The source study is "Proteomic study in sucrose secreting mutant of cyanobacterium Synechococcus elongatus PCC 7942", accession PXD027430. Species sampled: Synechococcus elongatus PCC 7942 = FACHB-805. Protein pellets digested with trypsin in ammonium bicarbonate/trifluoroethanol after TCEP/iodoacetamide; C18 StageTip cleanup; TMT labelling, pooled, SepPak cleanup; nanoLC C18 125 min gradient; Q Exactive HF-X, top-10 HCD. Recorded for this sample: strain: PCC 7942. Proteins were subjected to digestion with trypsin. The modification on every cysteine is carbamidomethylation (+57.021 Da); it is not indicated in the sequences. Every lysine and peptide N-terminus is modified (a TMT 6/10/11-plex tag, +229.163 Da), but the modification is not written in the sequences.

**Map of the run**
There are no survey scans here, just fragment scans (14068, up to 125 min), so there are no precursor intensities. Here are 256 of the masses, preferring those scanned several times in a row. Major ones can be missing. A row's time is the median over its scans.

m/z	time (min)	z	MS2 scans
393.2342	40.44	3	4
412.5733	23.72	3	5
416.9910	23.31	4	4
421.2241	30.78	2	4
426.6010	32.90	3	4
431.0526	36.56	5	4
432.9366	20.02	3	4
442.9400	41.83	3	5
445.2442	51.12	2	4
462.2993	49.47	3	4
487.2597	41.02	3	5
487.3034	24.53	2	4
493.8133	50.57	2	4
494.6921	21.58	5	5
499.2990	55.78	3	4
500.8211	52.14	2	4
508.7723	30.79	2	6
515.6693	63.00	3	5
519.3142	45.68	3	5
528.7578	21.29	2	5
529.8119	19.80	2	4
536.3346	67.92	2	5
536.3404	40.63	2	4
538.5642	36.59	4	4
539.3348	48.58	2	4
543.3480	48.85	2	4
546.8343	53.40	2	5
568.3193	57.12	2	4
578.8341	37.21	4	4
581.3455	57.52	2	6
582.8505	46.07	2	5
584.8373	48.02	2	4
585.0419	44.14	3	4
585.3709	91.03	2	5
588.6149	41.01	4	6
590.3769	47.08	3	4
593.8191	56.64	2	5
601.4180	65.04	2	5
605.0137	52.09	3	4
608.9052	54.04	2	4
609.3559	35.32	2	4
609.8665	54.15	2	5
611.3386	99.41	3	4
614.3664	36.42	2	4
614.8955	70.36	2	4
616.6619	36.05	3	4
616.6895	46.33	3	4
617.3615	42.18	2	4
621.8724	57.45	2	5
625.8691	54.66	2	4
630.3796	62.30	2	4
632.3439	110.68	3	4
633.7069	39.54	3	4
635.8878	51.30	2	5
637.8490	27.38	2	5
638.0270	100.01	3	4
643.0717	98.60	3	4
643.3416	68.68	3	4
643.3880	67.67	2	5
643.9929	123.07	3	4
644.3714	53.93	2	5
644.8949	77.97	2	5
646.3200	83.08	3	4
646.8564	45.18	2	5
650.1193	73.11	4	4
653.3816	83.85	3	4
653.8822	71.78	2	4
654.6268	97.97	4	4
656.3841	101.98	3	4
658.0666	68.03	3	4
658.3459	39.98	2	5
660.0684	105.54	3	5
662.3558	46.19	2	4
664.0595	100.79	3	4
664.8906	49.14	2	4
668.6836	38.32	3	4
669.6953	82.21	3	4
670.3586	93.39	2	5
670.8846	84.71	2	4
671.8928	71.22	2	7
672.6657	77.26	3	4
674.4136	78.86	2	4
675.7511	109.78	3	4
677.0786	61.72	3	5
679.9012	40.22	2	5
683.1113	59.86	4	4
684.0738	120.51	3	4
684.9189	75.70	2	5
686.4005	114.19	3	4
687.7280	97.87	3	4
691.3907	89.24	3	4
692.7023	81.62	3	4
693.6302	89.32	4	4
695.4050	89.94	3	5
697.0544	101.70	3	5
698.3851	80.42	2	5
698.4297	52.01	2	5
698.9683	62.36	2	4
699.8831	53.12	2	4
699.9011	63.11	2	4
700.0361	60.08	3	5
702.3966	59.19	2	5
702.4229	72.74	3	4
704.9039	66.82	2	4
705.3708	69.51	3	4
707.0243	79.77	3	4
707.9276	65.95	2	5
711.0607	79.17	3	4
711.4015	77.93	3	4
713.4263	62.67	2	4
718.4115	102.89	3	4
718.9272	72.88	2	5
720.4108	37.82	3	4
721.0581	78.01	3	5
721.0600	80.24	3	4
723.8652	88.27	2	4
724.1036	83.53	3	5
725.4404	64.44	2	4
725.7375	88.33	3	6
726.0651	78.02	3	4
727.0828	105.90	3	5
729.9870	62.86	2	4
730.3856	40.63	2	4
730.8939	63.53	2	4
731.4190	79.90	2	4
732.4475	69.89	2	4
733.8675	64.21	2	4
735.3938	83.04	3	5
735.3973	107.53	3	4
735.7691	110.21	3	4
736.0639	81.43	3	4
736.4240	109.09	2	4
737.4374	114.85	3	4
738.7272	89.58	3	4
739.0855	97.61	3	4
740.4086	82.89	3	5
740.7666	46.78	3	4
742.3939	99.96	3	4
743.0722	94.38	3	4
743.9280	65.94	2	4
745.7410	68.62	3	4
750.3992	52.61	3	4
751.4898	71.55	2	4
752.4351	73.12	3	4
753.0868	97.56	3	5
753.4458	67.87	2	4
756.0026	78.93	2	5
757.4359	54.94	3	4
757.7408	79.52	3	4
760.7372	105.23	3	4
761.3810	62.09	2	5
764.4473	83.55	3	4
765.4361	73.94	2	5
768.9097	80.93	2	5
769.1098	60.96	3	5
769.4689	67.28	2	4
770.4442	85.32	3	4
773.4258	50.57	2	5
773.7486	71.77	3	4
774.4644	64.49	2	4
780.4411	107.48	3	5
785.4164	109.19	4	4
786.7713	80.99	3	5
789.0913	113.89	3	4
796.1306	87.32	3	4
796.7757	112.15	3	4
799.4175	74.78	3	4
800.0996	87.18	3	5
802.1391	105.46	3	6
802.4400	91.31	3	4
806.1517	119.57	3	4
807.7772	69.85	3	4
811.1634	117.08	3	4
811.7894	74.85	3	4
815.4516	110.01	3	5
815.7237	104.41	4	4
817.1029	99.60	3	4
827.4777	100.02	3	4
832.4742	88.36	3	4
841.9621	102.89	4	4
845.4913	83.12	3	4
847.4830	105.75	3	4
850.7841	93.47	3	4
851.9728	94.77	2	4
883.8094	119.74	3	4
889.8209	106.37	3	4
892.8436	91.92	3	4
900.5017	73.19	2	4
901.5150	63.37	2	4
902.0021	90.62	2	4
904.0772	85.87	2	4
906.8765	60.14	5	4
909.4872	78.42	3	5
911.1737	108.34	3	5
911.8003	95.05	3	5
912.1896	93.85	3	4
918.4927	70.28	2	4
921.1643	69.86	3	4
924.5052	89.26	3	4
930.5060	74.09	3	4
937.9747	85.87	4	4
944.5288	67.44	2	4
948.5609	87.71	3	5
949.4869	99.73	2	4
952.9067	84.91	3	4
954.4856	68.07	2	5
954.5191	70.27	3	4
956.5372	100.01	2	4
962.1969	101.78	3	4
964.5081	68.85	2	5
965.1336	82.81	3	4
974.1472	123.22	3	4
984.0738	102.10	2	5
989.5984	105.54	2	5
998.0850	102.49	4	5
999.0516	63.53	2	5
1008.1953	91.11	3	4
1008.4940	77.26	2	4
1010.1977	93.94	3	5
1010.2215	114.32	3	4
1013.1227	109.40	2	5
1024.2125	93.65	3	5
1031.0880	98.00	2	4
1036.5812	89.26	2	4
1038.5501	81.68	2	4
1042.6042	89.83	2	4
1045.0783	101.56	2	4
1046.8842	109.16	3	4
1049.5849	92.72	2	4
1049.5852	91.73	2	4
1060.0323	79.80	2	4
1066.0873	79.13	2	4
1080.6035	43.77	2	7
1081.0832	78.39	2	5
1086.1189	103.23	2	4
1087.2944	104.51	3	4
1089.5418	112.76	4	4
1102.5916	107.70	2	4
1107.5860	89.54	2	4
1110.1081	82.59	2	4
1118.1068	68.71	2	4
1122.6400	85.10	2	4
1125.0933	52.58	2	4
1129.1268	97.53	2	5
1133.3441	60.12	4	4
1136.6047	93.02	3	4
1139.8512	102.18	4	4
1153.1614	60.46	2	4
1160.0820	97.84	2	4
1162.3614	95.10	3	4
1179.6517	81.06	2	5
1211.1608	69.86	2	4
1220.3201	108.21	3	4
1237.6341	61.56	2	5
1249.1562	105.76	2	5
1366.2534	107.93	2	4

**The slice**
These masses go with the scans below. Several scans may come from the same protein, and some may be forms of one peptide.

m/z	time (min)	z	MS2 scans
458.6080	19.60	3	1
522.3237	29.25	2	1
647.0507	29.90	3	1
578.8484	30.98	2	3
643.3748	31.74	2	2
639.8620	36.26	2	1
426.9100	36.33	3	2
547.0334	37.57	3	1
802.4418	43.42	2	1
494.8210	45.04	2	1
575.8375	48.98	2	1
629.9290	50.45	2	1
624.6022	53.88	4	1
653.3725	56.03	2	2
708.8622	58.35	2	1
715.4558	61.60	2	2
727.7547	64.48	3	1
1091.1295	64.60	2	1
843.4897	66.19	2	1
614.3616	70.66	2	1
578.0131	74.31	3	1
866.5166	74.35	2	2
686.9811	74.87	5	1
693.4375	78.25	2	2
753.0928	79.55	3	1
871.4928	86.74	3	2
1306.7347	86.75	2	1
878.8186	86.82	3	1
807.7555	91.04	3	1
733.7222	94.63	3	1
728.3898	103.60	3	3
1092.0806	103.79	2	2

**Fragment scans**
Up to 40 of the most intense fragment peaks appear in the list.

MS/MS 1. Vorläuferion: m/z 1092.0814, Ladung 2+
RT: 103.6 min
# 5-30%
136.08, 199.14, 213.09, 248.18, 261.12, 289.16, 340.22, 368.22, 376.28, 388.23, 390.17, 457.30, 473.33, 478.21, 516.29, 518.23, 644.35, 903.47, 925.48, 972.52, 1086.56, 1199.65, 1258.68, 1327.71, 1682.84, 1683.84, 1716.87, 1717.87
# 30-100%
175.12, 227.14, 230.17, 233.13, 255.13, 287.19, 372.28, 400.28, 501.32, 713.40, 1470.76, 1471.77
Fragment matches: 175.12 is y1 +R | 478.21 is y4 +GMD | 903.47 is y8 | 1258.68 is y11 +ILE | 1470.76 is y13 +PD | 1682.84 is y15 +PD | 287.19 is b1 +G | 400.28 is b2 +I | 501.32 is b3 +T | 713.40 is b5 +PD | 925.48 is b7 +PD | 372.28 is a2 | 473.33 is a3 | 213.09 is internal-PD | 230.17 is tag ion | 1471.77 is y13 13C | 1683.84 is y15 13C
Candidate: GITPDPDILEQALLGMDR [0.90]
From: Methyl-accepting chemotaxis sensory transducer (Synpcc7942_1015, Q31PH4)

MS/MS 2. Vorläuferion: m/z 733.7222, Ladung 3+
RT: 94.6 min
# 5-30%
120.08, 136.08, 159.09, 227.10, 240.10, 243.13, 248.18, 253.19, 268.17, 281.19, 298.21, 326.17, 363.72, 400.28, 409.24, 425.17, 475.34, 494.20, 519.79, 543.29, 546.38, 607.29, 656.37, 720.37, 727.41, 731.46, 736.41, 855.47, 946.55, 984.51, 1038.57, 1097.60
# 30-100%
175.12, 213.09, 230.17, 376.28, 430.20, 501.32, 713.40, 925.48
Relative to scan 1, this peptide measures about 16.00 Da heavier. Shared peaks include scan 1's b2, b3, b5, b7 and y1. Shifted by that mass: that scan's y4 to 494.20.
Fragment matches: 175.12 is y1 +R | 494.20 is y4 +GM(ox)D | 607.29 is y5 +L | 720.37 is y6 +L | 400.28 is b2 +GI | 501.32 is b3 +T | 713.40 is b5 +PD | 925.48 is b7 +PD | 1038.57 is b8 +I | 430.20 is y4-CH4SO | 543.29 is y5-CH4SO | 656.37 is y6-CH4SO | 727.41 is y7-CH4SO | 855.47 is y8-CH4SO | 984.51 is y9-CH4SO | 1097.60 is y10-CH4SO | 213.09 is internal-PD | 243.13 is internal-LE | 298.21 is internal-ALL | 326.17 is internal-PDI | 425.17 is internal-PDPD | 230.17 is tag ion
Candidate: GITPDPDILEQALLGM(ox)DR [0.99]
From: Methyl-accepting chemotaxis sensory transducer (Synpcc7942_1015, Q31PH4)

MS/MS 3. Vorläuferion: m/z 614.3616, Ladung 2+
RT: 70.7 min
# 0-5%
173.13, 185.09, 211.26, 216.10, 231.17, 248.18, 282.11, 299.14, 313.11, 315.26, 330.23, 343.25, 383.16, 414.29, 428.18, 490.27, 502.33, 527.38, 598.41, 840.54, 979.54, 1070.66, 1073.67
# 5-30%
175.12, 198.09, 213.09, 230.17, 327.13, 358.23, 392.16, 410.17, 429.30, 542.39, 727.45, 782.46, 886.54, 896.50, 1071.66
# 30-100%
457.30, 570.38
Fragment matches: 231.17 is y2 +VI | 358.23 is b2 +GA | 457.30 is b3 +V | 570.38 is b4 +I | 782.46 is b6 +PD | 896.50 is b7 +N | 979.54 is b8-H2O | 330.23 is a2 | 429.30 is a3 | 542.39 is a4 | 185.09 is internal-PD-CO | 198.09 is internal-NT-H2O | 213.09 is internal-PD | 216.10 is internal-NT | 327.13 is internal-PDN | 428.18 is internal-PDNT | 230.17 is tag ion
Candidate: GAVIPDNTVI [0.99]
From: Glucose-1-phosphate adenylyltransferase (glgC, Q31QN4)
Probable second peptide in the scan: LAIAEIITR [z=2] - 175.12 is y1 | 414.29 is b2 | 502.33 is y4 | 527.38 is b3 | 598.41 is b4 | 727.45 is b5 | 840.54 is b6 | 886.54 is y8

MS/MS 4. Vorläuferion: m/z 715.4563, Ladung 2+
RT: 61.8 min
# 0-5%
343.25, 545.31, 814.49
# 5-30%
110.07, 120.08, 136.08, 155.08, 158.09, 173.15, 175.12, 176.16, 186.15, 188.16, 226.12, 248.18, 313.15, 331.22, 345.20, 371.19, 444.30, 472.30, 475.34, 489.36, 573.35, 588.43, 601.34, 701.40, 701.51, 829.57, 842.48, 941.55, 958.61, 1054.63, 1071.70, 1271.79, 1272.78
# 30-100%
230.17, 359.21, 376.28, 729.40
Fragment matches: 376.28 is y1 +K | 489.36 is y2 +L | 588.43 is y3 +V | 701.51 is y4 +I | 829.57 is y5 +Q | 958.61 is y6 +E | 1071.70 is y7 +I | 359.21 is b1 +E | 472.30 is b2 +I | 601.34 is b3 +E | 729.40 is b4 +Q | 842.48 is b5 +I | 941.55 is b6 +V | 1054.63 is b7 +L | 331.22 is a1 | 444.30 is a2 | 573.35 is a3 | 701.40 is a4 | 814.49 is a5 | 371.19 is internal-IEQ | 230.17 is tag ion
Candidate: EIEQIVLK [0.99]
From: Methyl-accepting chemotaxis sensory transducer (Synpcc7942_1015, Q31PH4)

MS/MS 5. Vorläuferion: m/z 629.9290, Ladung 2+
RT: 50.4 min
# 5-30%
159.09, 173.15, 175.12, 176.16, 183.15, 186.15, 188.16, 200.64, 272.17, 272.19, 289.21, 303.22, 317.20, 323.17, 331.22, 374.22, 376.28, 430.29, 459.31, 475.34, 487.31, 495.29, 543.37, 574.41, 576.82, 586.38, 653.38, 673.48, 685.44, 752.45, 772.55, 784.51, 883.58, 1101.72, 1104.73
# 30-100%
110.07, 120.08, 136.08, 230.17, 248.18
Fragment matches: 376.28 is y1 +K | 475.34 is y2 +V | 574.41 is y3 +V | 673.48 is y4 +V | 772.55 is y5 +V | 317.20 is b1 +S | 374.22 is b2 +G | 487.31 is b3 +I | 586.38 is b4 +V | 685.44 is b5 +V | 784.51 is b6 +V | 883.58 is b7 +V | 289.21 is a1 | 459.31 is a3 | 230.17 is tag ion
Candidate: SGIVVVVK [0.99]
From: Glucose-1-phosphate adenylyltransferase (glgC, Q31QN4)

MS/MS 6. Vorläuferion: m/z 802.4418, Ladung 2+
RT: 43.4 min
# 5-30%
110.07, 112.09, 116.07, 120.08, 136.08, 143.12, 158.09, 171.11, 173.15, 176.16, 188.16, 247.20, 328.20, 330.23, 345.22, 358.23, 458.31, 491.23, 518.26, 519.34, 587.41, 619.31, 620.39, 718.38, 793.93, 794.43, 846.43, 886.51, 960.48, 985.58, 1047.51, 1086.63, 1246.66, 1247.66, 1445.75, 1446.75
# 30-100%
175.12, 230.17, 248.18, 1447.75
Fragment matches: 175.12 is y1 +R | 345.22 is y3 +GI | 458.31 is y4 +L | 886.51 is y8 | 985.58 is y9 +V | 1086.63 is y10 +T | 1246.66 is y11 +C | 358.23 is b1 +Q | 518.26 is b2 +C | 619.31 is b3 +T | 718.38 is b4 +V | 846.43 is b5 +Q | 960.48 is b6 +N | 1047.51 is b7 +S | 158.09 is y1-NH3 | 328.20 is y3-NH3 | 330.23 is a1 | 793.93 is precursor-NH3 2+ | 143.12 is internal-LG-CO | 171.11 is internal-LG | 112.09 is imm. R-NH3 | 230.17 is tag ion | 794.43 is precursor-NH3 2+ 13C | 1247.66 is y11 13C
Candidate: QCTVQNSVLGIR [0.99]
From: Glucose-1-phosphate adenylyltransferase (glgC, Q31QN4)

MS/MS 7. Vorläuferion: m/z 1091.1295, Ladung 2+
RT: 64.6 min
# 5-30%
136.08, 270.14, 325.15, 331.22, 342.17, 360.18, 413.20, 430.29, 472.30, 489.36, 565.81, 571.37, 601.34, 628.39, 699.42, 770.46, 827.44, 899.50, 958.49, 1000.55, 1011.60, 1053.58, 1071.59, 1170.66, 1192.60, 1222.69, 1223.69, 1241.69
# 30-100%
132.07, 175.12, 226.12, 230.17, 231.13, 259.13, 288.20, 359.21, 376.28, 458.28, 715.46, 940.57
Fragment matches: 376.28 is y1 +K | 489.36 is y2 +L | 715.46 is y4 +PE | 940.57 is y6 +PQ | 1011.60 is y7 +A | 359.21 is b1 +E | 458.28 is b2 +V | 571.37 is b3 +L | 628.39 is b4 +G | 699.42 is b5 +A | 770.46 is b6 +A | 899.50 is b7 +E | 1000.55 is b8 +T | 1071.59 is b9 +A | 1170.66 is b10 +V | 1241.69 is b11 +A | 1053.58 is b9-H2O | 1223.69 is b11-H2O | 331.22 is a1 | 430.29 is a2 | 226.12 is internal-PQ | 230.17 is tag ion
Candidate: EVLGAAETAVAPQPELK [0.99]
From: Methyl-accepting chemotaxis sensory transducer (Synpcc7942_1015, Q31PH4)

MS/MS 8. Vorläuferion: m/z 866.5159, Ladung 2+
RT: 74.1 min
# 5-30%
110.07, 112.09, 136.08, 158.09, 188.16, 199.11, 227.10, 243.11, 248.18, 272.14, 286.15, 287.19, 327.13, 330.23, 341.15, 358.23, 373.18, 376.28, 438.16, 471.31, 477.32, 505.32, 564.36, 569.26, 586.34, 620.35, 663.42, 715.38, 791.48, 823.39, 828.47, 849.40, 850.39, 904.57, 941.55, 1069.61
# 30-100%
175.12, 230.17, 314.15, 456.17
Fragment matches: 376.28 is y1 +K | 477.32 is y2 +T | 564.36 is y3 +S | 663.42 is y4 +V | 791.48 is y5 +Q | 904.57 is y6 +I | 287.19 is b1 +G | 358.23 is b2 +A | 471.31 is b3 +L | 586.34 is b4 +D | 715.38 is b5 +E | 828.47 is b6 +I | 941.55 is b7 +I | 1069.61 is b8 +Q | 330.23 is a2 | 230.17 is tag ion
Candidate: GALDEIIQVSTK [0.99]
From: Methyl-accepting chemotaxis sensory transducer (Synpcc7942_1015, Q31PH4)

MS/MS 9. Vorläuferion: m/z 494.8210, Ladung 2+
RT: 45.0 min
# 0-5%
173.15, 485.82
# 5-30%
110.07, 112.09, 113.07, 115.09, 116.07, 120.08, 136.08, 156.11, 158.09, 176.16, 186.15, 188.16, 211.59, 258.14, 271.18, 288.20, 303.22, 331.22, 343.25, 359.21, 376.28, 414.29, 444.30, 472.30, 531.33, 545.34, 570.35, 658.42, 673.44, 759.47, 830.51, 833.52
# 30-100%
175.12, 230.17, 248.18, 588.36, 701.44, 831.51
Fragment matches: 175.12 is y1 +R | 288.20 is y2 +L | 545.34 is y5 +SGI | 658.42 is y6 +L | 331.22 is b1 +T | 444.30 is b2 +L | 531.33 is b3 +S | 588.36 is b4 +G | 701.44 is b5 +I | 158.09 is y1-NH3 | 271.18 is y2-NH3 | 570.35 is b4-H2O | 303.22 is a1 | 673.44 is a5 | 485.82 is precursor-H2O 2+ | 258.14 is internal-LSG | 112.09 is imm. R-NH3 | 230.17 is tag ion
Candidate: TLSGILR [0.95]
From: Methyl-accepting chemotaxis sensory transducer (Synpcc7942_1015, Q31PH4)

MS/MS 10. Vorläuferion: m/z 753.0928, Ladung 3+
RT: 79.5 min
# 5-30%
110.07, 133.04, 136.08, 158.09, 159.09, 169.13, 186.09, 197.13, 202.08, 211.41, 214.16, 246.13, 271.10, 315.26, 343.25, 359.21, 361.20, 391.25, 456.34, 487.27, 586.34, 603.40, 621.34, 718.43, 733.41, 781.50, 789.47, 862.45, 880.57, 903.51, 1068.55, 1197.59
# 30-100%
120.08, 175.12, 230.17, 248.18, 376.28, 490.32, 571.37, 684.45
Fragment matches: 376.28 is y1 +K | 490.32 is y2 +N | 603.40 is y3 +I | 718.43 is y4 +D | 789.47 is y5 +A | 903.51 is y6 +N | 343.25 is b1 +L | 456.34 is b2 +I | 571.37 is b3 +D | 684.45 is b4 +I | 781.50 is b5 +P | 880.57 is b6 +V | 315.26 is a1 | 158.09 is internal-NA-CO | 169.13 is internal-PV-CO | 186.09 is internal-NA | 197.13 is internal-PV | 202.08 is internal-SN | 133.04 is imm. C(cam) | 230.17 is tag ion
Candidate: LIDIPVSNCINADINK [0.99]
From: Glucose-1-phosphate adenylyltransferase (glgC, Q31QN4)

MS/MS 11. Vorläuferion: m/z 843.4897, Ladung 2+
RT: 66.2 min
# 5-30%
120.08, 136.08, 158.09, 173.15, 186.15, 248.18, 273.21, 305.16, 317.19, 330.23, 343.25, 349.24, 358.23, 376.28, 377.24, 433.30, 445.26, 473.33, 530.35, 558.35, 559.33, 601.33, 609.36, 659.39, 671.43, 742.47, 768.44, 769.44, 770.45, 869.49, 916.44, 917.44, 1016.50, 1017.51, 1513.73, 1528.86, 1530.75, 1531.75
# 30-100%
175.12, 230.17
Fragment matches: 175.12 is y1 +R | 317.19 is y3 +AA | 559.33 is y5 +IE | 445.26 is b2 +TN | 558.35 is b3 +L | 671.43 is b4 +L | 742.47 is b5 +A | 158.09 is y1-NH3 | 530.35 is a3 | 230.17 is tag ion
Candidate: TNLLALNASIEAAR [0.50] or TNLLAINASIEAAR [0.50]
From: Methyl-accepting chemotaxis sensory transducer (Synpcc7942_1015, Q31PH4)

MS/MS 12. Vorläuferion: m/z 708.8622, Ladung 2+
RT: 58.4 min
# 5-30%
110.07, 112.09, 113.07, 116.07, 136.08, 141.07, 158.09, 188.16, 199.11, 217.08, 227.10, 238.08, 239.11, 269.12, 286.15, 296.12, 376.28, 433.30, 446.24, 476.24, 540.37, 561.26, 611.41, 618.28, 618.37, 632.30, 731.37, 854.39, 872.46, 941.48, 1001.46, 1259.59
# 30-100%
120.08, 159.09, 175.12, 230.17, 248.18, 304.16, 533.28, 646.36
Fragment matches: 175.12 is y1 +R | 941.48 is y7 | 476.24 is b2 +MD | 854.39 is b5 +YSQ | 1001.46 is b6 +F | 158.09 is y1-NH3 | 286.15 is y2-NH3 | 112.09 is imm. R-NH3 | 120.08 is imm. F | 136.08 is imm. Y | 230.17 is tag ion
Candidate: MDYSQFIQR [0.99]
From: Glucose-1-phosphate adenylyltransferase (glgC, Q31QN4)

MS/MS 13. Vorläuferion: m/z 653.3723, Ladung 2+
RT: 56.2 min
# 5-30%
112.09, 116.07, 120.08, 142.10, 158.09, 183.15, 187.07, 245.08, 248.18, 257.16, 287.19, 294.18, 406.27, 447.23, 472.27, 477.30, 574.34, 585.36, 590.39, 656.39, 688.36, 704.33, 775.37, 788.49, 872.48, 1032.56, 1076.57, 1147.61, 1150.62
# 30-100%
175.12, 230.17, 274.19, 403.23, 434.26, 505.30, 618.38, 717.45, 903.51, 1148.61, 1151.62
Fragment matches: 175.12 is y1 +R | 274.19 is y2 +V | 403.23 is y3 +E | 688.36 is y6 +VAD | 872.48 is y8 +AI | 287.19 is b1 +G | 434.26 is b2 +F | 505.30 is b3 +A | 618.38 is b4 +I | 717.45 is b5 +V | 788.49 is b6 +A | 903.51 is b7 +D | 1032.56 is b8 +E | 158.09 is y1-NH3 | 257.16 is y2-NH3 | 406.27 is a2 | 477.30 is a3 | 590.39 is a4 | 187.07 is internal-AD | 245.08 is internal-DE | 112.09 is imm. R-NH3 | 120.08 is imm. F | 230.17 is tag ion
Candidate: GFAIVADEVR [0.99]
From: Methyl-accepting chemotaxis sensory transducer (Synpcc7942_1015, Q31PH4)

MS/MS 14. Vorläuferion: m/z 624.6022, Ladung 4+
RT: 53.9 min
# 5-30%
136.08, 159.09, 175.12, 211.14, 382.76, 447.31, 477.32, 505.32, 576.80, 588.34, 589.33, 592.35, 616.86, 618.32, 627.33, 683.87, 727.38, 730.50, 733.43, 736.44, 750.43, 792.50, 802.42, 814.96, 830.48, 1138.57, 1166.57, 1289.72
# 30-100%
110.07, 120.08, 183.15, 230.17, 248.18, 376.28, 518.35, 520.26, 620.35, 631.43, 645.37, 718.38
Fragment matches: 376.28 is y1 +K | 505.32 is y2 +E | 620.35 is y3 +D | 733.43 is y4 +I | 830.48 is y5 +P | 520.26 is b7 2+ | 576.80 is b8 2+ +I | 627.33 is b9 2+ +T | 683.87 is b10 2+ +L | 727.38 is b11 2+ +S | 618.32 is b9-H2O 2+ | 718.38 is b11-H2O 2+ | 183.15 is internal-LP-CO | 211.14 is internal-LP | 110.07 is imm. H | 230.17 is tag ion
Candidate: HRDTNADITLSVLPIDEK [0.99]
From: Glucose-1-phosphate adenylyltransferase (glgC, Q31QN4)

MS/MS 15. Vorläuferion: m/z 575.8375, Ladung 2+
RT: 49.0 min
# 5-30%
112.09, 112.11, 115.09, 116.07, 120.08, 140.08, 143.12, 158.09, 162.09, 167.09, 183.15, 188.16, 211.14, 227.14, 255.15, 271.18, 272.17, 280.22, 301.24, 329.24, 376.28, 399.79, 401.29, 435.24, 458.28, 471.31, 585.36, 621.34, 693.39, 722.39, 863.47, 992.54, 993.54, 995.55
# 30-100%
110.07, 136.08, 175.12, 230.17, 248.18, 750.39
Fragment matches: 175.12 is y1 +R | 401.29 is y3 +LI | 693.39 is y5 +YE | 329.24 is b1 +V | 458.28 is b2 +E | 621.34 is b3 +Y | 750.39 is b4 +E | 863.47 is b5 +L | 158.09 is y1-NH3 | 271.18 is y2-NH3 | 301.24 is a1 | 722.39 is a4 | 112.09 is imm. R-NH3 | 136.08 is imm. Y | 230.17 is tag ion
Candidate: VEYELIR [0.99]
From: Methyl-accepting chemotaxis sensory transducer (Synpcc7942_1015, Q31PH4)

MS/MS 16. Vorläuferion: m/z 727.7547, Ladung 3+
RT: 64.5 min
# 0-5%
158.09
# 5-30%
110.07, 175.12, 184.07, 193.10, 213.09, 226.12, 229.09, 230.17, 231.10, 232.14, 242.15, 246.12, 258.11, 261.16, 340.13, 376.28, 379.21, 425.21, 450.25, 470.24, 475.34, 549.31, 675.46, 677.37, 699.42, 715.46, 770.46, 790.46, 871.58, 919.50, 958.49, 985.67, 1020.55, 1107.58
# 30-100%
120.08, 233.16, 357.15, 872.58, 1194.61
The same neutral mass as scan 7, in a different charge state and at about the same time. Recurring here: that scan's b5, b6, y1 and y4.
Fragment matches: 376.28 is y1 +K | 715.46 is y4 +PEL | 699.42 is b5 | 770.46 is b6 +A | 230.17 is tag ion
Candidate: EVLGAAETAVAPQPELK [0.90]
From: Methyl-accepting chemotaxis sensory transducer (Synpcc7942_1015, Q31PH4)

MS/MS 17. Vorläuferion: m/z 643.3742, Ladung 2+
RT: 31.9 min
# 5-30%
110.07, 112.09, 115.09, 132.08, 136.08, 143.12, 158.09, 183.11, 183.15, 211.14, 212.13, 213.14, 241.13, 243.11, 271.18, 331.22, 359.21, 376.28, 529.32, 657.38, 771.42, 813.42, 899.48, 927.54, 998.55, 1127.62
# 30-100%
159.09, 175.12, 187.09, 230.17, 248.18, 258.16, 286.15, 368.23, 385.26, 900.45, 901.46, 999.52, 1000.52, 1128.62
Fragment matches: 175.12 is y1 +R | 927.54 is y8 | 359.21 is b1 +E | 529.32 is b3 +GL | 657.38 is b4 +Q | 771.42 is b5 +N | 899.48 is b6 +Q | 998.55 is b7 +V | 158.09 is y1-NH3 | 271.18 is y2-NH3 | 331.22 is a1 | 112.09 is imm. R-NH3 | 230.17 is tag ion
Candidate: EGLQNQVIR [0.99]
From: Methyl-accepting chemotaxis sensory transducer (Synpcc7942_1015, Q31PH4)

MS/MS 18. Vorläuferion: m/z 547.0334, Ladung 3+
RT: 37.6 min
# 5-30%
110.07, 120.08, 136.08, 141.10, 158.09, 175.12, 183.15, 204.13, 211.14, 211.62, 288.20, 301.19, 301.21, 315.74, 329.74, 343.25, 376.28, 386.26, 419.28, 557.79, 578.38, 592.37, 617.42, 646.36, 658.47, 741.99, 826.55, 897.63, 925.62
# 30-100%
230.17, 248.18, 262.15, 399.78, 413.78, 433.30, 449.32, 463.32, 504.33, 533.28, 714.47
Fragment matches: 376.28 is y1 +K | 433.30 is y2 +G | 504.33 is y3 +A | 617.42 is y4 +L | 714.47 is y5 +P | 301.21 is b1 +A | 658.47 is b2 +K | 329.74 is b2 2+ | 826.55 is b4 +PA | 413.78 is b4 2+ | 925.62 is b5 +V | 463.32 is b5 2+ | 897.63 is a5 | 230.17 is tag ion
Candidate: AKPAVPLAGK [0.99]
From: Glucose-1-phosphate adenylyltransferase (glgC, Q31QN4)

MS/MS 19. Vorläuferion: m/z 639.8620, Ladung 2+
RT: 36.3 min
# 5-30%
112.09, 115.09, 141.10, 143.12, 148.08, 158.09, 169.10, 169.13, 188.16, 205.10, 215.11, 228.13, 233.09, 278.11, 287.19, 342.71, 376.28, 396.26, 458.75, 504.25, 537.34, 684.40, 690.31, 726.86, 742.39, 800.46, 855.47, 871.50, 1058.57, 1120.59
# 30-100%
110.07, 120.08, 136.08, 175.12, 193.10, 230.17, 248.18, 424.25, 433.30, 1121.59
Fragment matches: 175.12 is y1 +R | 742.39 is y6 | 855.47 is y7 +I | 287.19 is b1 +G | 424.25 is b2 +H | 537.34 is b3 +I | 684.40 is b4 +F | 342.71 is b4 2+ | 158.09 is y1-NH3 | 215.11 is y2-NH3 | 458.75 is b6-H2O 2+ | 396.26 is a2 | 110.07 is imm. H | 112.09 is imm. R-NH3 | 120.08 is imm. F | 136.08 is imm. Y | 230.17 is tag ion
Candidate: GHIFYSLGR [0.99]
From: Methyl-accepting chemotaxis sensory transducer (Synpcc7942_1015, Q31PH4)

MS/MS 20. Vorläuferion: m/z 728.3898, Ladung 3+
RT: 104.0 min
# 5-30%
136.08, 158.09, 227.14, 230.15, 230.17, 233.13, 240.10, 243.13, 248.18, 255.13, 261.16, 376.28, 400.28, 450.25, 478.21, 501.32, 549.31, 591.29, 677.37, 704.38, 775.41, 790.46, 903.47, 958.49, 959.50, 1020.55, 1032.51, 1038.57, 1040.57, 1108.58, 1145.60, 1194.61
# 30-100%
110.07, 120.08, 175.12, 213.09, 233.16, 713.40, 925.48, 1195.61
The same neutral mass as scan 1, in a different charge state and at about the same time. Shared peaks include scan 1's b2, b3, b5, b7, y1, y4 and y8.
Fragment matches: 175.12 is y1 +R | 478.21 is y4 +GMD | 591.29 is y5 +L | 704.38 is y6 +L | 775.41 is y7 +A | 903.47 is y8 +Q | 1032.51 is y9 +E | 1145.60 is y10 +L | 400.28 is b2 +GI | 501.32 is b3 +T | 713.40 is b5 +PD | 925.48 is b7 +PD | 1038.57 is b8 +I | 158.09 is y1-NH3 | 1020.55 is b8-H2O | 230.17 is tag ion
Candidate: GITPDPDILEQALLGMDR [0.99]
From: Methyl-accepting chemotaxis sensory transducer (Synpcc7942_1015, Q31PH4)

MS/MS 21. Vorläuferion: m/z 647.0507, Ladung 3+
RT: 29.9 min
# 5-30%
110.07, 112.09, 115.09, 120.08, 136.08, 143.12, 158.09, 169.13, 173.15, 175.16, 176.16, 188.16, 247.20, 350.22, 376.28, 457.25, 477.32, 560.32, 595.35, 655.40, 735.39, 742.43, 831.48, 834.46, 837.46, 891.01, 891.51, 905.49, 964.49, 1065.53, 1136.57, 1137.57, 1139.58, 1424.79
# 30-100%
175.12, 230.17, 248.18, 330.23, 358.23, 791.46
Fragment matches: 376.28 is y1 +K | 477.32 is y2 +T | 831.48 is y5 +PQE | 791.46 is y12 2+ | 358.23 is b1 +Q | 655.40 is b4 +PVT | 742.43 is b5 +S | 330.23 is a1 | 595.35 is internal-PVTSPL | 112.09 is imm. R-NH3 | 230.17 is tag ion
Candidate: QPVTSPLRPQETK [0.99]
From: Methyl-accepting chemotaxis sensory transducer (Synpcc7942_1015, Q31PH4)
Probable second peptide in the scan: TFQEVAQSR [z=2] - 175.12 is y1 | 560.32 is y5 | 735.39 is b4 | 834.46 is b5 | 905.49 is b6 | 964.49 is y8

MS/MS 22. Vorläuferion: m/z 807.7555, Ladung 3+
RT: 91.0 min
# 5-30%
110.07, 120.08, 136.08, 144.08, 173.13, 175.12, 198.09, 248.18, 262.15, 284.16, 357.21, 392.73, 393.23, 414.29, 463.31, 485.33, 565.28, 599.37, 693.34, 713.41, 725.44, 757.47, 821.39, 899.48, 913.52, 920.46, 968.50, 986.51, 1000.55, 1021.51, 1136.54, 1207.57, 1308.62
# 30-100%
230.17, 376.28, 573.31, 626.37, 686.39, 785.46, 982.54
Fragment matches: 175.12 is y1 +R | 262.15 is y2 +S | 565.28 is y5 +TAM | 693.34 is y6 +Q | 821.39 is y7 +Q | 920.46 is y8 +V | 1021.51 is y9 +T | 1136.54 is y10 +D | 1207.57 is y11 +A | 1308.62 is y12 +T | 573.31 is b3 +IDD | 686.39 is b4 +L | 785.46 is b5 +V | 913.52 is b6 +Q | 1000.55 is b7 +S | 982.54 is b7-H2O | 757.47 is a5 | 230.17 is tag ion
Candidate: IDDLVQSITADTVQQTAMSR [0.99]
From: Methyl-accepting chemotaxis sensory transducer (Synpcc7942_1015, Q31PH4)

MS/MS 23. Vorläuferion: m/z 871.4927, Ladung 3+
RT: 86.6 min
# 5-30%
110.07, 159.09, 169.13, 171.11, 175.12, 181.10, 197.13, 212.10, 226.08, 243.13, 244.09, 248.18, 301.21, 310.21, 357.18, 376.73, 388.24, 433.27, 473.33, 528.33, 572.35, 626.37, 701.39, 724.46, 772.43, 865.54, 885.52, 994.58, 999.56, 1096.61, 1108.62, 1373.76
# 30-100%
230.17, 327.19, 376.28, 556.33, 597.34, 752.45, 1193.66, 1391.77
Fragment matches: 175.12 is y1 +R | 572.35 is y6 | 701.39 is y7 +E | 772.43 is y8 +A | 885.52 is y9 +L | 999.56 is y10 +N | 1096.61 is y11 +P | 1193.66 is y12 +P | 597.34 is y12 2+ | 1391.77 is y14 +PT | 301.21 is b1 +A | 388.24 is b2 +S | 556.33 is b4 +PA | 752.45 is b6 +PV | 865.54 is b7 +L | 994.58 is b8 +E | 1108.62 is b9 +N | 1373.76 is y14-H2O | 528.33 is a4 | 724.46 is a6 | 169.13 is internal-PV-CO | 197.13 is internal-PV | 212.10 is internal-PN | 226.08 is internal-EN-H2O | 243.13 is internal-LE | 244.09 is internal-EN | 310.21 is internal-PVL | 357.18 is internal-LEN | 230.17 is tag ion
Candidate: ASPAPVLENLPTPPNLAEAAAIAR [0.99]
From: Methyl-accepting chemotaxis sensory transducer (Synpcc7942_1015, Q31PH4)

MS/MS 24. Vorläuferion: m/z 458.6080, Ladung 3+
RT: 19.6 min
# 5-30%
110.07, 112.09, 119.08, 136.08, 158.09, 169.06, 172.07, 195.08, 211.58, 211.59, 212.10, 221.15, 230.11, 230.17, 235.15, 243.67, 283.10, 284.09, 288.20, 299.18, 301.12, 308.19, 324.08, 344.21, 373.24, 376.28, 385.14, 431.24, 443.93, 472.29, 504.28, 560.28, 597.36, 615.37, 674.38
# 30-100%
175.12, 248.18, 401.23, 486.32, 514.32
Fragment matches: 175.12 is y1 +R | 431.24 is y3 +QQ | 560.28 is y4 +E | 472.29 is b6 2+ | 158.09 is y1-NH3 | 112.09 is imm. R-NH3 | 230.17 is tag ion
Candidate: RLTTLEQQR [0.90]
From: Methyl-accepting chemotaxis sensory transducer (Synpcc7942_1015, Q31PH4)

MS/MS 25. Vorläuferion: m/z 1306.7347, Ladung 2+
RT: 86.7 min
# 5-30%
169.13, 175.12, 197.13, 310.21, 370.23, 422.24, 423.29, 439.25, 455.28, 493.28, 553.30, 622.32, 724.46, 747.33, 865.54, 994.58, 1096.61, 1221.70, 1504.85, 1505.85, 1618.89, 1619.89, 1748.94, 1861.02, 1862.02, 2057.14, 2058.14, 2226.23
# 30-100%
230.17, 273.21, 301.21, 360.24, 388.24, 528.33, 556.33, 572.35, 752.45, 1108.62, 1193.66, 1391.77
Same neutral mass as scan 23, in a different charge state and at about the same time. Shared peaks include scan 23's b7, b8, b9, y1, y6, y11, y12 and y14.
Fragment matches: 175.12 is y1 +R | 572.35 is y6 | 1096.61 is y11 | 1193.66 is y12 +P | 1391.77 is y14 +PT | 1504.85 is y15 +L | 1618.89 is y16 +N | 1861.02 is y18 +LE | 2057.14 is y20 +PV | 301.21 is b1 +A | 388.24 is b2 +S | 556.33 is b4 +PA | 752.45 is b6 +PV | 865.54 is b7 +L | 994.58 is b8 +E | 1108.62 is b9 +N | 1221.70 is b10 +L | 370.23 is b2-H2O | 273.21 is a1 | 360.24 is a2 | 528.33 is a4 | 724.46 is a6 | 169.13 is internal-PV-CO | 197.13 is internal-PV | 310.21 is internal-PVL | 422.24 is internal-PPNL | 439.25 is internal-PVLE | 493.28 is internal-PPNLA | 553.30 is internal-PVLEN | 622.32 is internal-PPNLAE | 230.17 is tag ion | 1505.85 is y15 13C | 1619.89 is y16 13C | 1862.02 is y18 13C | 2058.14 is y20 13C
Candidate: ASPAPVLENLPTPPNLAEAAAIAR [0.99]
From: Methyl-accepting chemotaxis sensory transducer (Synpcc7942_1015, Q31PH4)

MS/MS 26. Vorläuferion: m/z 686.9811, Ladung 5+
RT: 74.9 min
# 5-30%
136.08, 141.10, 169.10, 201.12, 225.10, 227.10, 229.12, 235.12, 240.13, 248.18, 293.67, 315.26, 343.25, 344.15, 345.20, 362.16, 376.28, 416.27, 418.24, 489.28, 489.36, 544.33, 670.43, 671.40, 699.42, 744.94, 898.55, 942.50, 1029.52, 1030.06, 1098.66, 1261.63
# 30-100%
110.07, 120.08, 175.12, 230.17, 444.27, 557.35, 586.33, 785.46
Fragment matches: 175.12 is y1 +R | 418.24 is y4 +AAT | 489.28 is y5 +A | 586.33 is y6 +P | 293.67 is y6 2+ | 699.42 is y7 +I | 671.40 is y11 2+ | 744.94 is y12 2+ +F | 1030.06 is y17 2+ | 345.20 is b1 +D | 444.27 is b2 +V | 557.35 is b3 +L | 670.43 is b4 +I | 785.46 is b5 +D | 898.55 is b6 +L | 1098.66 is b8 +LS | 416.27 is a2 | 141.10 is internal-PA-CO | 169.10 is internal-PA | 201.12 is internal-LS | 225.10 is internal-SH | 227.10 is internal-PE | 229.12 is internal-ID | 235.12 is internal-HP | 240.13 is internal-PAA | 344.15 is internal-SHH-H2O | 362.16 is internal-SHH | 544.33 is internal-GKE | 110.07 is imm. H | 120.08 is imm. F | 230.17 is tag ion
Candidate: DVLIDLLSHHPEQTDFGKEVIPAAATR [0.99]
From: Glucose-1-phosphate adenylyltransferase (glgC, Q31QN4)

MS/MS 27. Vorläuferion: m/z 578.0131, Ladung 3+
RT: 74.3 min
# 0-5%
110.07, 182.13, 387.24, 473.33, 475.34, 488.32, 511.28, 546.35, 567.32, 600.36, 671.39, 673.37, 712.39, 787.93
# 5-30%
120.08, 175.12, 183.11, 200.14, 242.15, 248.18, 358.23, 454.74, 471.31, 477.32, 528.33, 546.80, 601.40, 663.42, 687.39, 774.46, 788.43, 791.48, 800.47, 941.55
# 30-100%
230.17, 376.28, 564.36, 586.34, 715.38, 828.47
The same neutral mass as scan 8, in a different charge state and at about the same time. Shared peaks include that scan's b5, b6, b7, y1, y2, y3, y4 and y5.
Fragment matches: 376.28 is y1 +K | 477.32 is y2 +T | 564.36 is y3 +S | 663.42 is y4 +V | 791.48 is y5 +Q | 358.23 is b2 +GA | 471.31 is b3 +L | 586.34 is b4 +D | 715.38 is b5 +E | 828.47 is b6 +I | 941.55 is b7 +I | 546.35 is y3-H2O | 774.46 is y5-NH3 | 387.24 is y5-H2O 2+ | 687.39 is a5 | 800.47 is a6 | 242.15 is internal-IQ | 230.17 is tag ion
Candidate: GALDEIIQVSTK [0.99]
From: Methyl-accepting chemotaxis sensory transducer (Synpcc7942_1015, Q31PH4)

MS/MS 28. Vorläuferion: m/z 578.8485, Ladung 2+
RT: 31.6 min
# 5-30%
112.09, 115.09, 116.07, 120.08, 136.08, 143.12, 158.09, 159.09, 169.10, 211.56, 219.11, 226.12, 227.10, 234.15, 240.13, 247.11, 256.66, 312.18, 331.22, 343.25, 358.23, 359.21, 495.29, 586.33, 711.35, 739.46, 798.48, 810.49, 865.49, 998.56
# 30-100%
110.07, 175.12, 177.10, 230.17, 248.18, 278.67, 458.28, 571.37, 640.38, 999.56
Fragment matches: 175.12 is y1 +R | 586.33 is y6 | 798.48 is y8 +VI | 359.21 is b1 +E | 458.28 is b2 +V | 571.37 is b3 +I | 739.46 is b5 +PA | 810.49 is b6 +A | 158.09 is y1-NH3 | 331.22 is a1 | 240.13 is internal-PAA | 112.09 is imm. R-NH3 | 230.17 is tag ion
Candidate: EVIPAAATR [0.99]
From: Glucose-1-phosphate adenylyltransferase (glgC, Q31QN4)

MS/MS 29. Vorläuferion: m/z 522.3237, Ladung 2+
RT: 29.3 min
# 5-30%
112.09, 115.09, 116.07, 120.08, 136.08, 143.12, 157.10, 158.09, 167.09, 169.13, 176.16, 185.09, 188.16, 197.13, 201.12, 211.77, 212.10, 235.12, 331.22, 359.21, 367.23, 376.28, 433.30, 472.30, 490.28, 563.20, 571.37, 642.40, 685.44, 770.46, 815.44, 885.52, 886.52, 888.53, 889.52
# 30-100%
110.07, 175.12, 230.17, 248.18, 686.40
Fragment matches: 175.12 is y1 +R | 685.44 is y6 | 359.21 is b1 +E | 472.30 is b2 +I | 571.37 is b3 +V | 642.40 is b4 +A | 770.46 is b5 +Q | 158.09 is y1-NH3 | 331.22 is a1 | 112.09 is imm. R-NH3 | 230.17 is tag ion
Candidate: EIVAQVR [0.99]
From: Methyl-accepting chemotaxis sensory transducer (Synpcc7942_1015, Q31PH4)

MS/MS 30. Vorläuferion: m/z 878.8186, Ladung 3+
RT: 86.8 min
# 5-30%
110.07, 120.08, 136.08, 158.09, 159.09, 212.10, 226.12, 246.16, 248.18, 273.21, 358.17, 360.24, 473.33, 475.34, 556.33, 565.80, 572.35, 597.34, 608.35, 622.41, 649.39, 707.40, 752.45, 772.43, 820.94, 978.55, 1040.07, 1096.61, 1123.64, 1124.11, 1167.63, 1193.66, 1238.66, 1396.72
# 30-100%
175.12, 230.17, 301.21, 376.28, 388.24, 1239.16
Fragment matches: 175.12 is y1 +R | 246.16 is y2 +A | 572.35 is y6 | 772.43 is y8 +AE | 1096.61 is y11 +PNL | 1193.66 is y12 +P | 597.34 is y12 2+ | 1040.07 is y20 2+ | 1124.11 is y22 2+ +PA | 1167.63 is y23 2+ +S | 301.21 is b1 +A | 388.24 is b2 +S | 556.33 is b4 +PA | 752.45 is b6 +PV | 158.09 is y1-NH3 | 273.21 is a1 | 360.24 is a2 | 212.10 is internal-PN | 230.17 is tag ion
Candidate: ASPAPVLENLPTPPNLAEAAAIAR, carrying a sodium ion in place of a proton (+21.982 Da) at an undetermined site [0.40]
From: Methyl-accepting chemotaxis sensory transducer (Synpcc7942_1015, Q31PH4), if the peptide is right

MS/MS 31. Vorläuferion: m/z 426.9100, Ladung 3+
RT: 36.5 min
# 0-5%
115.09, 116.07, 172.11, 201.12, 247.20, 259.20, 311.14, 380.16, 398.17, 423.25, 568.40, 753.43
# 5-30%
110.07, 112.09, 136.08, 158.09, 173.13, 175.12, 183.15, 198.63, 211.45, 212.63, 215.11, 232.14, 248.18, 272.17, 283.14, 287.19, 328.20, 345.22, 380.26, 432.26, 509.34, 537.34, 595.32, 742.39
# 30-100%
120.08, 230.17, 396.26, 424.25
The same neutral mass as scan 19, at another charge and at about the same time. The peaks in common include that scan's b1, b2, b3, y1 and y6.
Fragment matches: 175.12 is y1 +R | 232.14 is y2 +G | 345.22 is y3 +L | 432.26 is y4 +S | 595.32 is y5 +Y | 742.39 is y6 +F | 287.19 is b1 +G | 424.25 is b2 +H | 212.63 is b2 2+ | 537.34 is b3 +I | 158.09 is y1-NH3 | 215.11 is y2-NH3 | 328.20 is y3-NH3 | 259.20 is a1 | 396.26 is a2 | 509.34 is a3 | 173.13 is internal-SL-CO | 201.12 is internal-SL | 283.14 is internal-FY-CO | 311.14 is internal-FY | 380.16 is internal-FYS-H2O | 398.17 is internal-FYS | 110.07 is imm. H | 112.09 is imm. R-NH3 | 120.08 is imm. F | 136.08 is imm. Y | 230.17 is tag ion
Candidate: GHIFYSLGR [0.99]
From: Methyl-accepting chemotaxis sensory transducer (Synpcc7942_1015, Q31PH4)

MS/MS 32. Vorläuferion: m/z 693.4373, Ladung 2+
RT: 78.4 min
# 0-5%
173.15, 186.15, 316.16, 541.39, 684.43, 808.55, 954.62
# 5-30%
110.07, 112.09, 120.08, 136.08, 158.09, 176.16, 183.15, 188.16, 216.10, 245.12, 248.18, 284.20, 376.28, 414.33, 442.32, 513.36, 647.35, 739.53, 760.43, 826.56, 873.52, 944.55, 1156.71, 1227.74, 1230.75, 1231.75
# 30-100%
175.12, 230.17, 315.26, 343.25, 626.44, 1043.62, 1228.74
Fragment matches: 175.12 is y1 +R | 647.35 is y6 | 760.43 is y7 +I | 873.52 is y8 +L | 944.55 is y9 +A | 1043.62 is y10 +V | 343.25 is b1 +I | 442.32 is b2 +V | 513.36 is b3 +A | 626.44 is b4 +L | 739.53 is b5 +I | 826.56 is b6 +S | 954.62 is b7 +Q | 158.09 is y1-NH3 | 245.12 is y2-NH3 | 316.16 is y3-NH3 | 808.55 is b6-H2O | 315.26 is a1 | 414.33 is a2 | 684.43 is precursor-H2O 2+ | 216.10 is internal-SQ | 284.20 is internal-VAL | 112.09 is imm. R-NH3 | 230.17 is tag ion
Candidate: IVALISQVASR [0.99]
From: Methyl-accepting chemotaxis sensory transducer (Synpcc7942_1015, Q31PH4)

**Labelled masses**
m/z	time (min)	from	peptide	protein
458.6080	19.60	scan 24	RLTTLEQQR	Methyl-accepting chemotaxis sensory transducer (Q31PH4)
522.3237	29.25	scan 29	EIVAQVR	Methyl-accepting chemotaxis sensory transducer (Q31PH4)
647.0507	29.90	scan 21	QPVTSPLRPQETK	Methyl-accepting chemotaxis sensory transducer (Q31PH4)
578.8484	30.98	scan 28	EVIPAAATR	glgC
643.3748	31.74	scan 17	EGLQNQVIR	Methyl-accepting chemotaxis sensory transducer (Q31PH4)
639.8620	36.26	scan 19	GHIFYSLGR	Methyl-accepting chemotaxis sensory transducer (Q31PH4)
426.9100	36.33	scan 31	GHIFYSLGR	Methyl-accepting chemotaxis sensory transducer (Q31PH4)
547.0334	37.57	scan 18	AKPAVPLAGK	glgC
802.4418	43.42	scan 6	QCTVQNSVLGIR	glgC
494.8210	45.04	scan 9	TLSGILR	Methyl-accepting chemotaxis sensory transducer (Q31PH4)
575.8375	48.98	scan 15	VEYELIR	Methyl-accepting chemotaxis sensory transducer (Q31PH4)
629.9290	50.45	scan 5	SGIVVVVK	glgC
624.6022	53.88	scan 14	HRDTNADITLSVLPIDEK	glgC
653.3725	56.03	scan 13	GFAIVADEVR	Methyl-accepting chemotaxis sensory transducer (Q31PH4)
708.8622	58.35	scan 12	MDYSQFIQR	glgC
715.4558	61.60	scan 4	EIEQIVLK	Methyl-accepting chemotaxis sensory transducer (Q31PH4)
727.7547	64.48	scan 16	EVLGAAETAVAPQPELK	Methyl-accepting chemotaxis sensory transducer (Q31PH4)
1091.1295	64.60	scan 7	EVLGAAETAVAPQPELK	Methyl-accepting chemotaxis sensory transducer (Q31PH4)
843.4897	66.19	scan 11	TNLLALNASIEAAR (I or L uncertain)	Methyl-accepting chemotaxis sensory transducer (Q31PH4)
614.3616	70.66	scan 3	GAVIPDNTVI	glgC
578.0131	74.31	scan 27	GALDEIIQVSTK	Methyl-accepting chemotaxis sensory transducer (Q31PH4)
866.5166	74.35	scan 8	GALDEIIQVSTK	Methyl-accepting chemotaxis sensory transducer (Q31PH4)
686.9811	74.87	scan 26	DVLIDLLSHHPEQTDFGKEVIPAAATR	glgC
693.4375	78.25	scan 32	IVALISQVASR	Methyl-accepting chemotaxis sensory transducer (Q31PH4)
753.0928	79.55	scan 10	LIDIPVSNCINADINK	glgC
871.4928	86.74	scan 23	ASPAPVLENLPTPPNLAEAAAIAR	Methyl-accepting chemotaxis sensory transducer (Q31PH4)
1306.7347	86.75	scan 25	ASPAPVLENLPTPPNLAEAAAIAR	Methyl-accepting chemotaxis sensory transducer (Q31PH4)
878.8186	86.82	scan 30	ASPAPVLENLPTPPNLAEAAAIAR with a sodium ion in place of a proton (+21.982 Da) (unlocalised) (only a guess)	Methyl-accepting chemotaxis sensory transducer (Q31PH4), if the peptide is right
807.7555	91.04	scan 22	IDDLVQSITADTVQQTAMSR	Methyl-accepting chemotaxis sensory transducer (Q31PH4)
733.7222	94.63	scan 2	GITPDPDILEQALLGM(ox)DR	Methyl-accepting chemotaxis sensory transducer (Q31PH4)
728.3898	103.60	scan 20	GITPDPDILEQALLGMDR	Methyl-accepting chemotaxis sensory transducer (Q31PH4)
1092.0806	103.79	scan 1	GITPDPDILEQALLGMDR	Methyl-accepting chemotaxis sensory transducer (Q31PH4)

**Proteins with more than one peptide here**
- Scans 1, 2, 4, 7, 8, 9, 11, 13, 15, 16, 17, 19, 20, 21, 22, 23, 24, 25, 27, 29, 31 and 32: 16 peptides of Methyl-accepting chemotaxis sensory transducer (Synpcc7942_1015, Q31PH4). These scans cover residues 50-58, 64-88, 296-349, 494-511, 551-557, 633-639, 664-688, 695-704, 716-723 and 754-785 of its 839 residues. Scan 30 may belong here too.
- Scans 3, 5, 6, 10, 12, 14, 18, 26 and 28: 9 peptides of Glucose-1-phosphate adenylyltransferase (glgC, Q31QN4). These scans cover residues 25-34, 37-52, 131-157, 219-245, 320-331 and 413-430 of its 430 residues.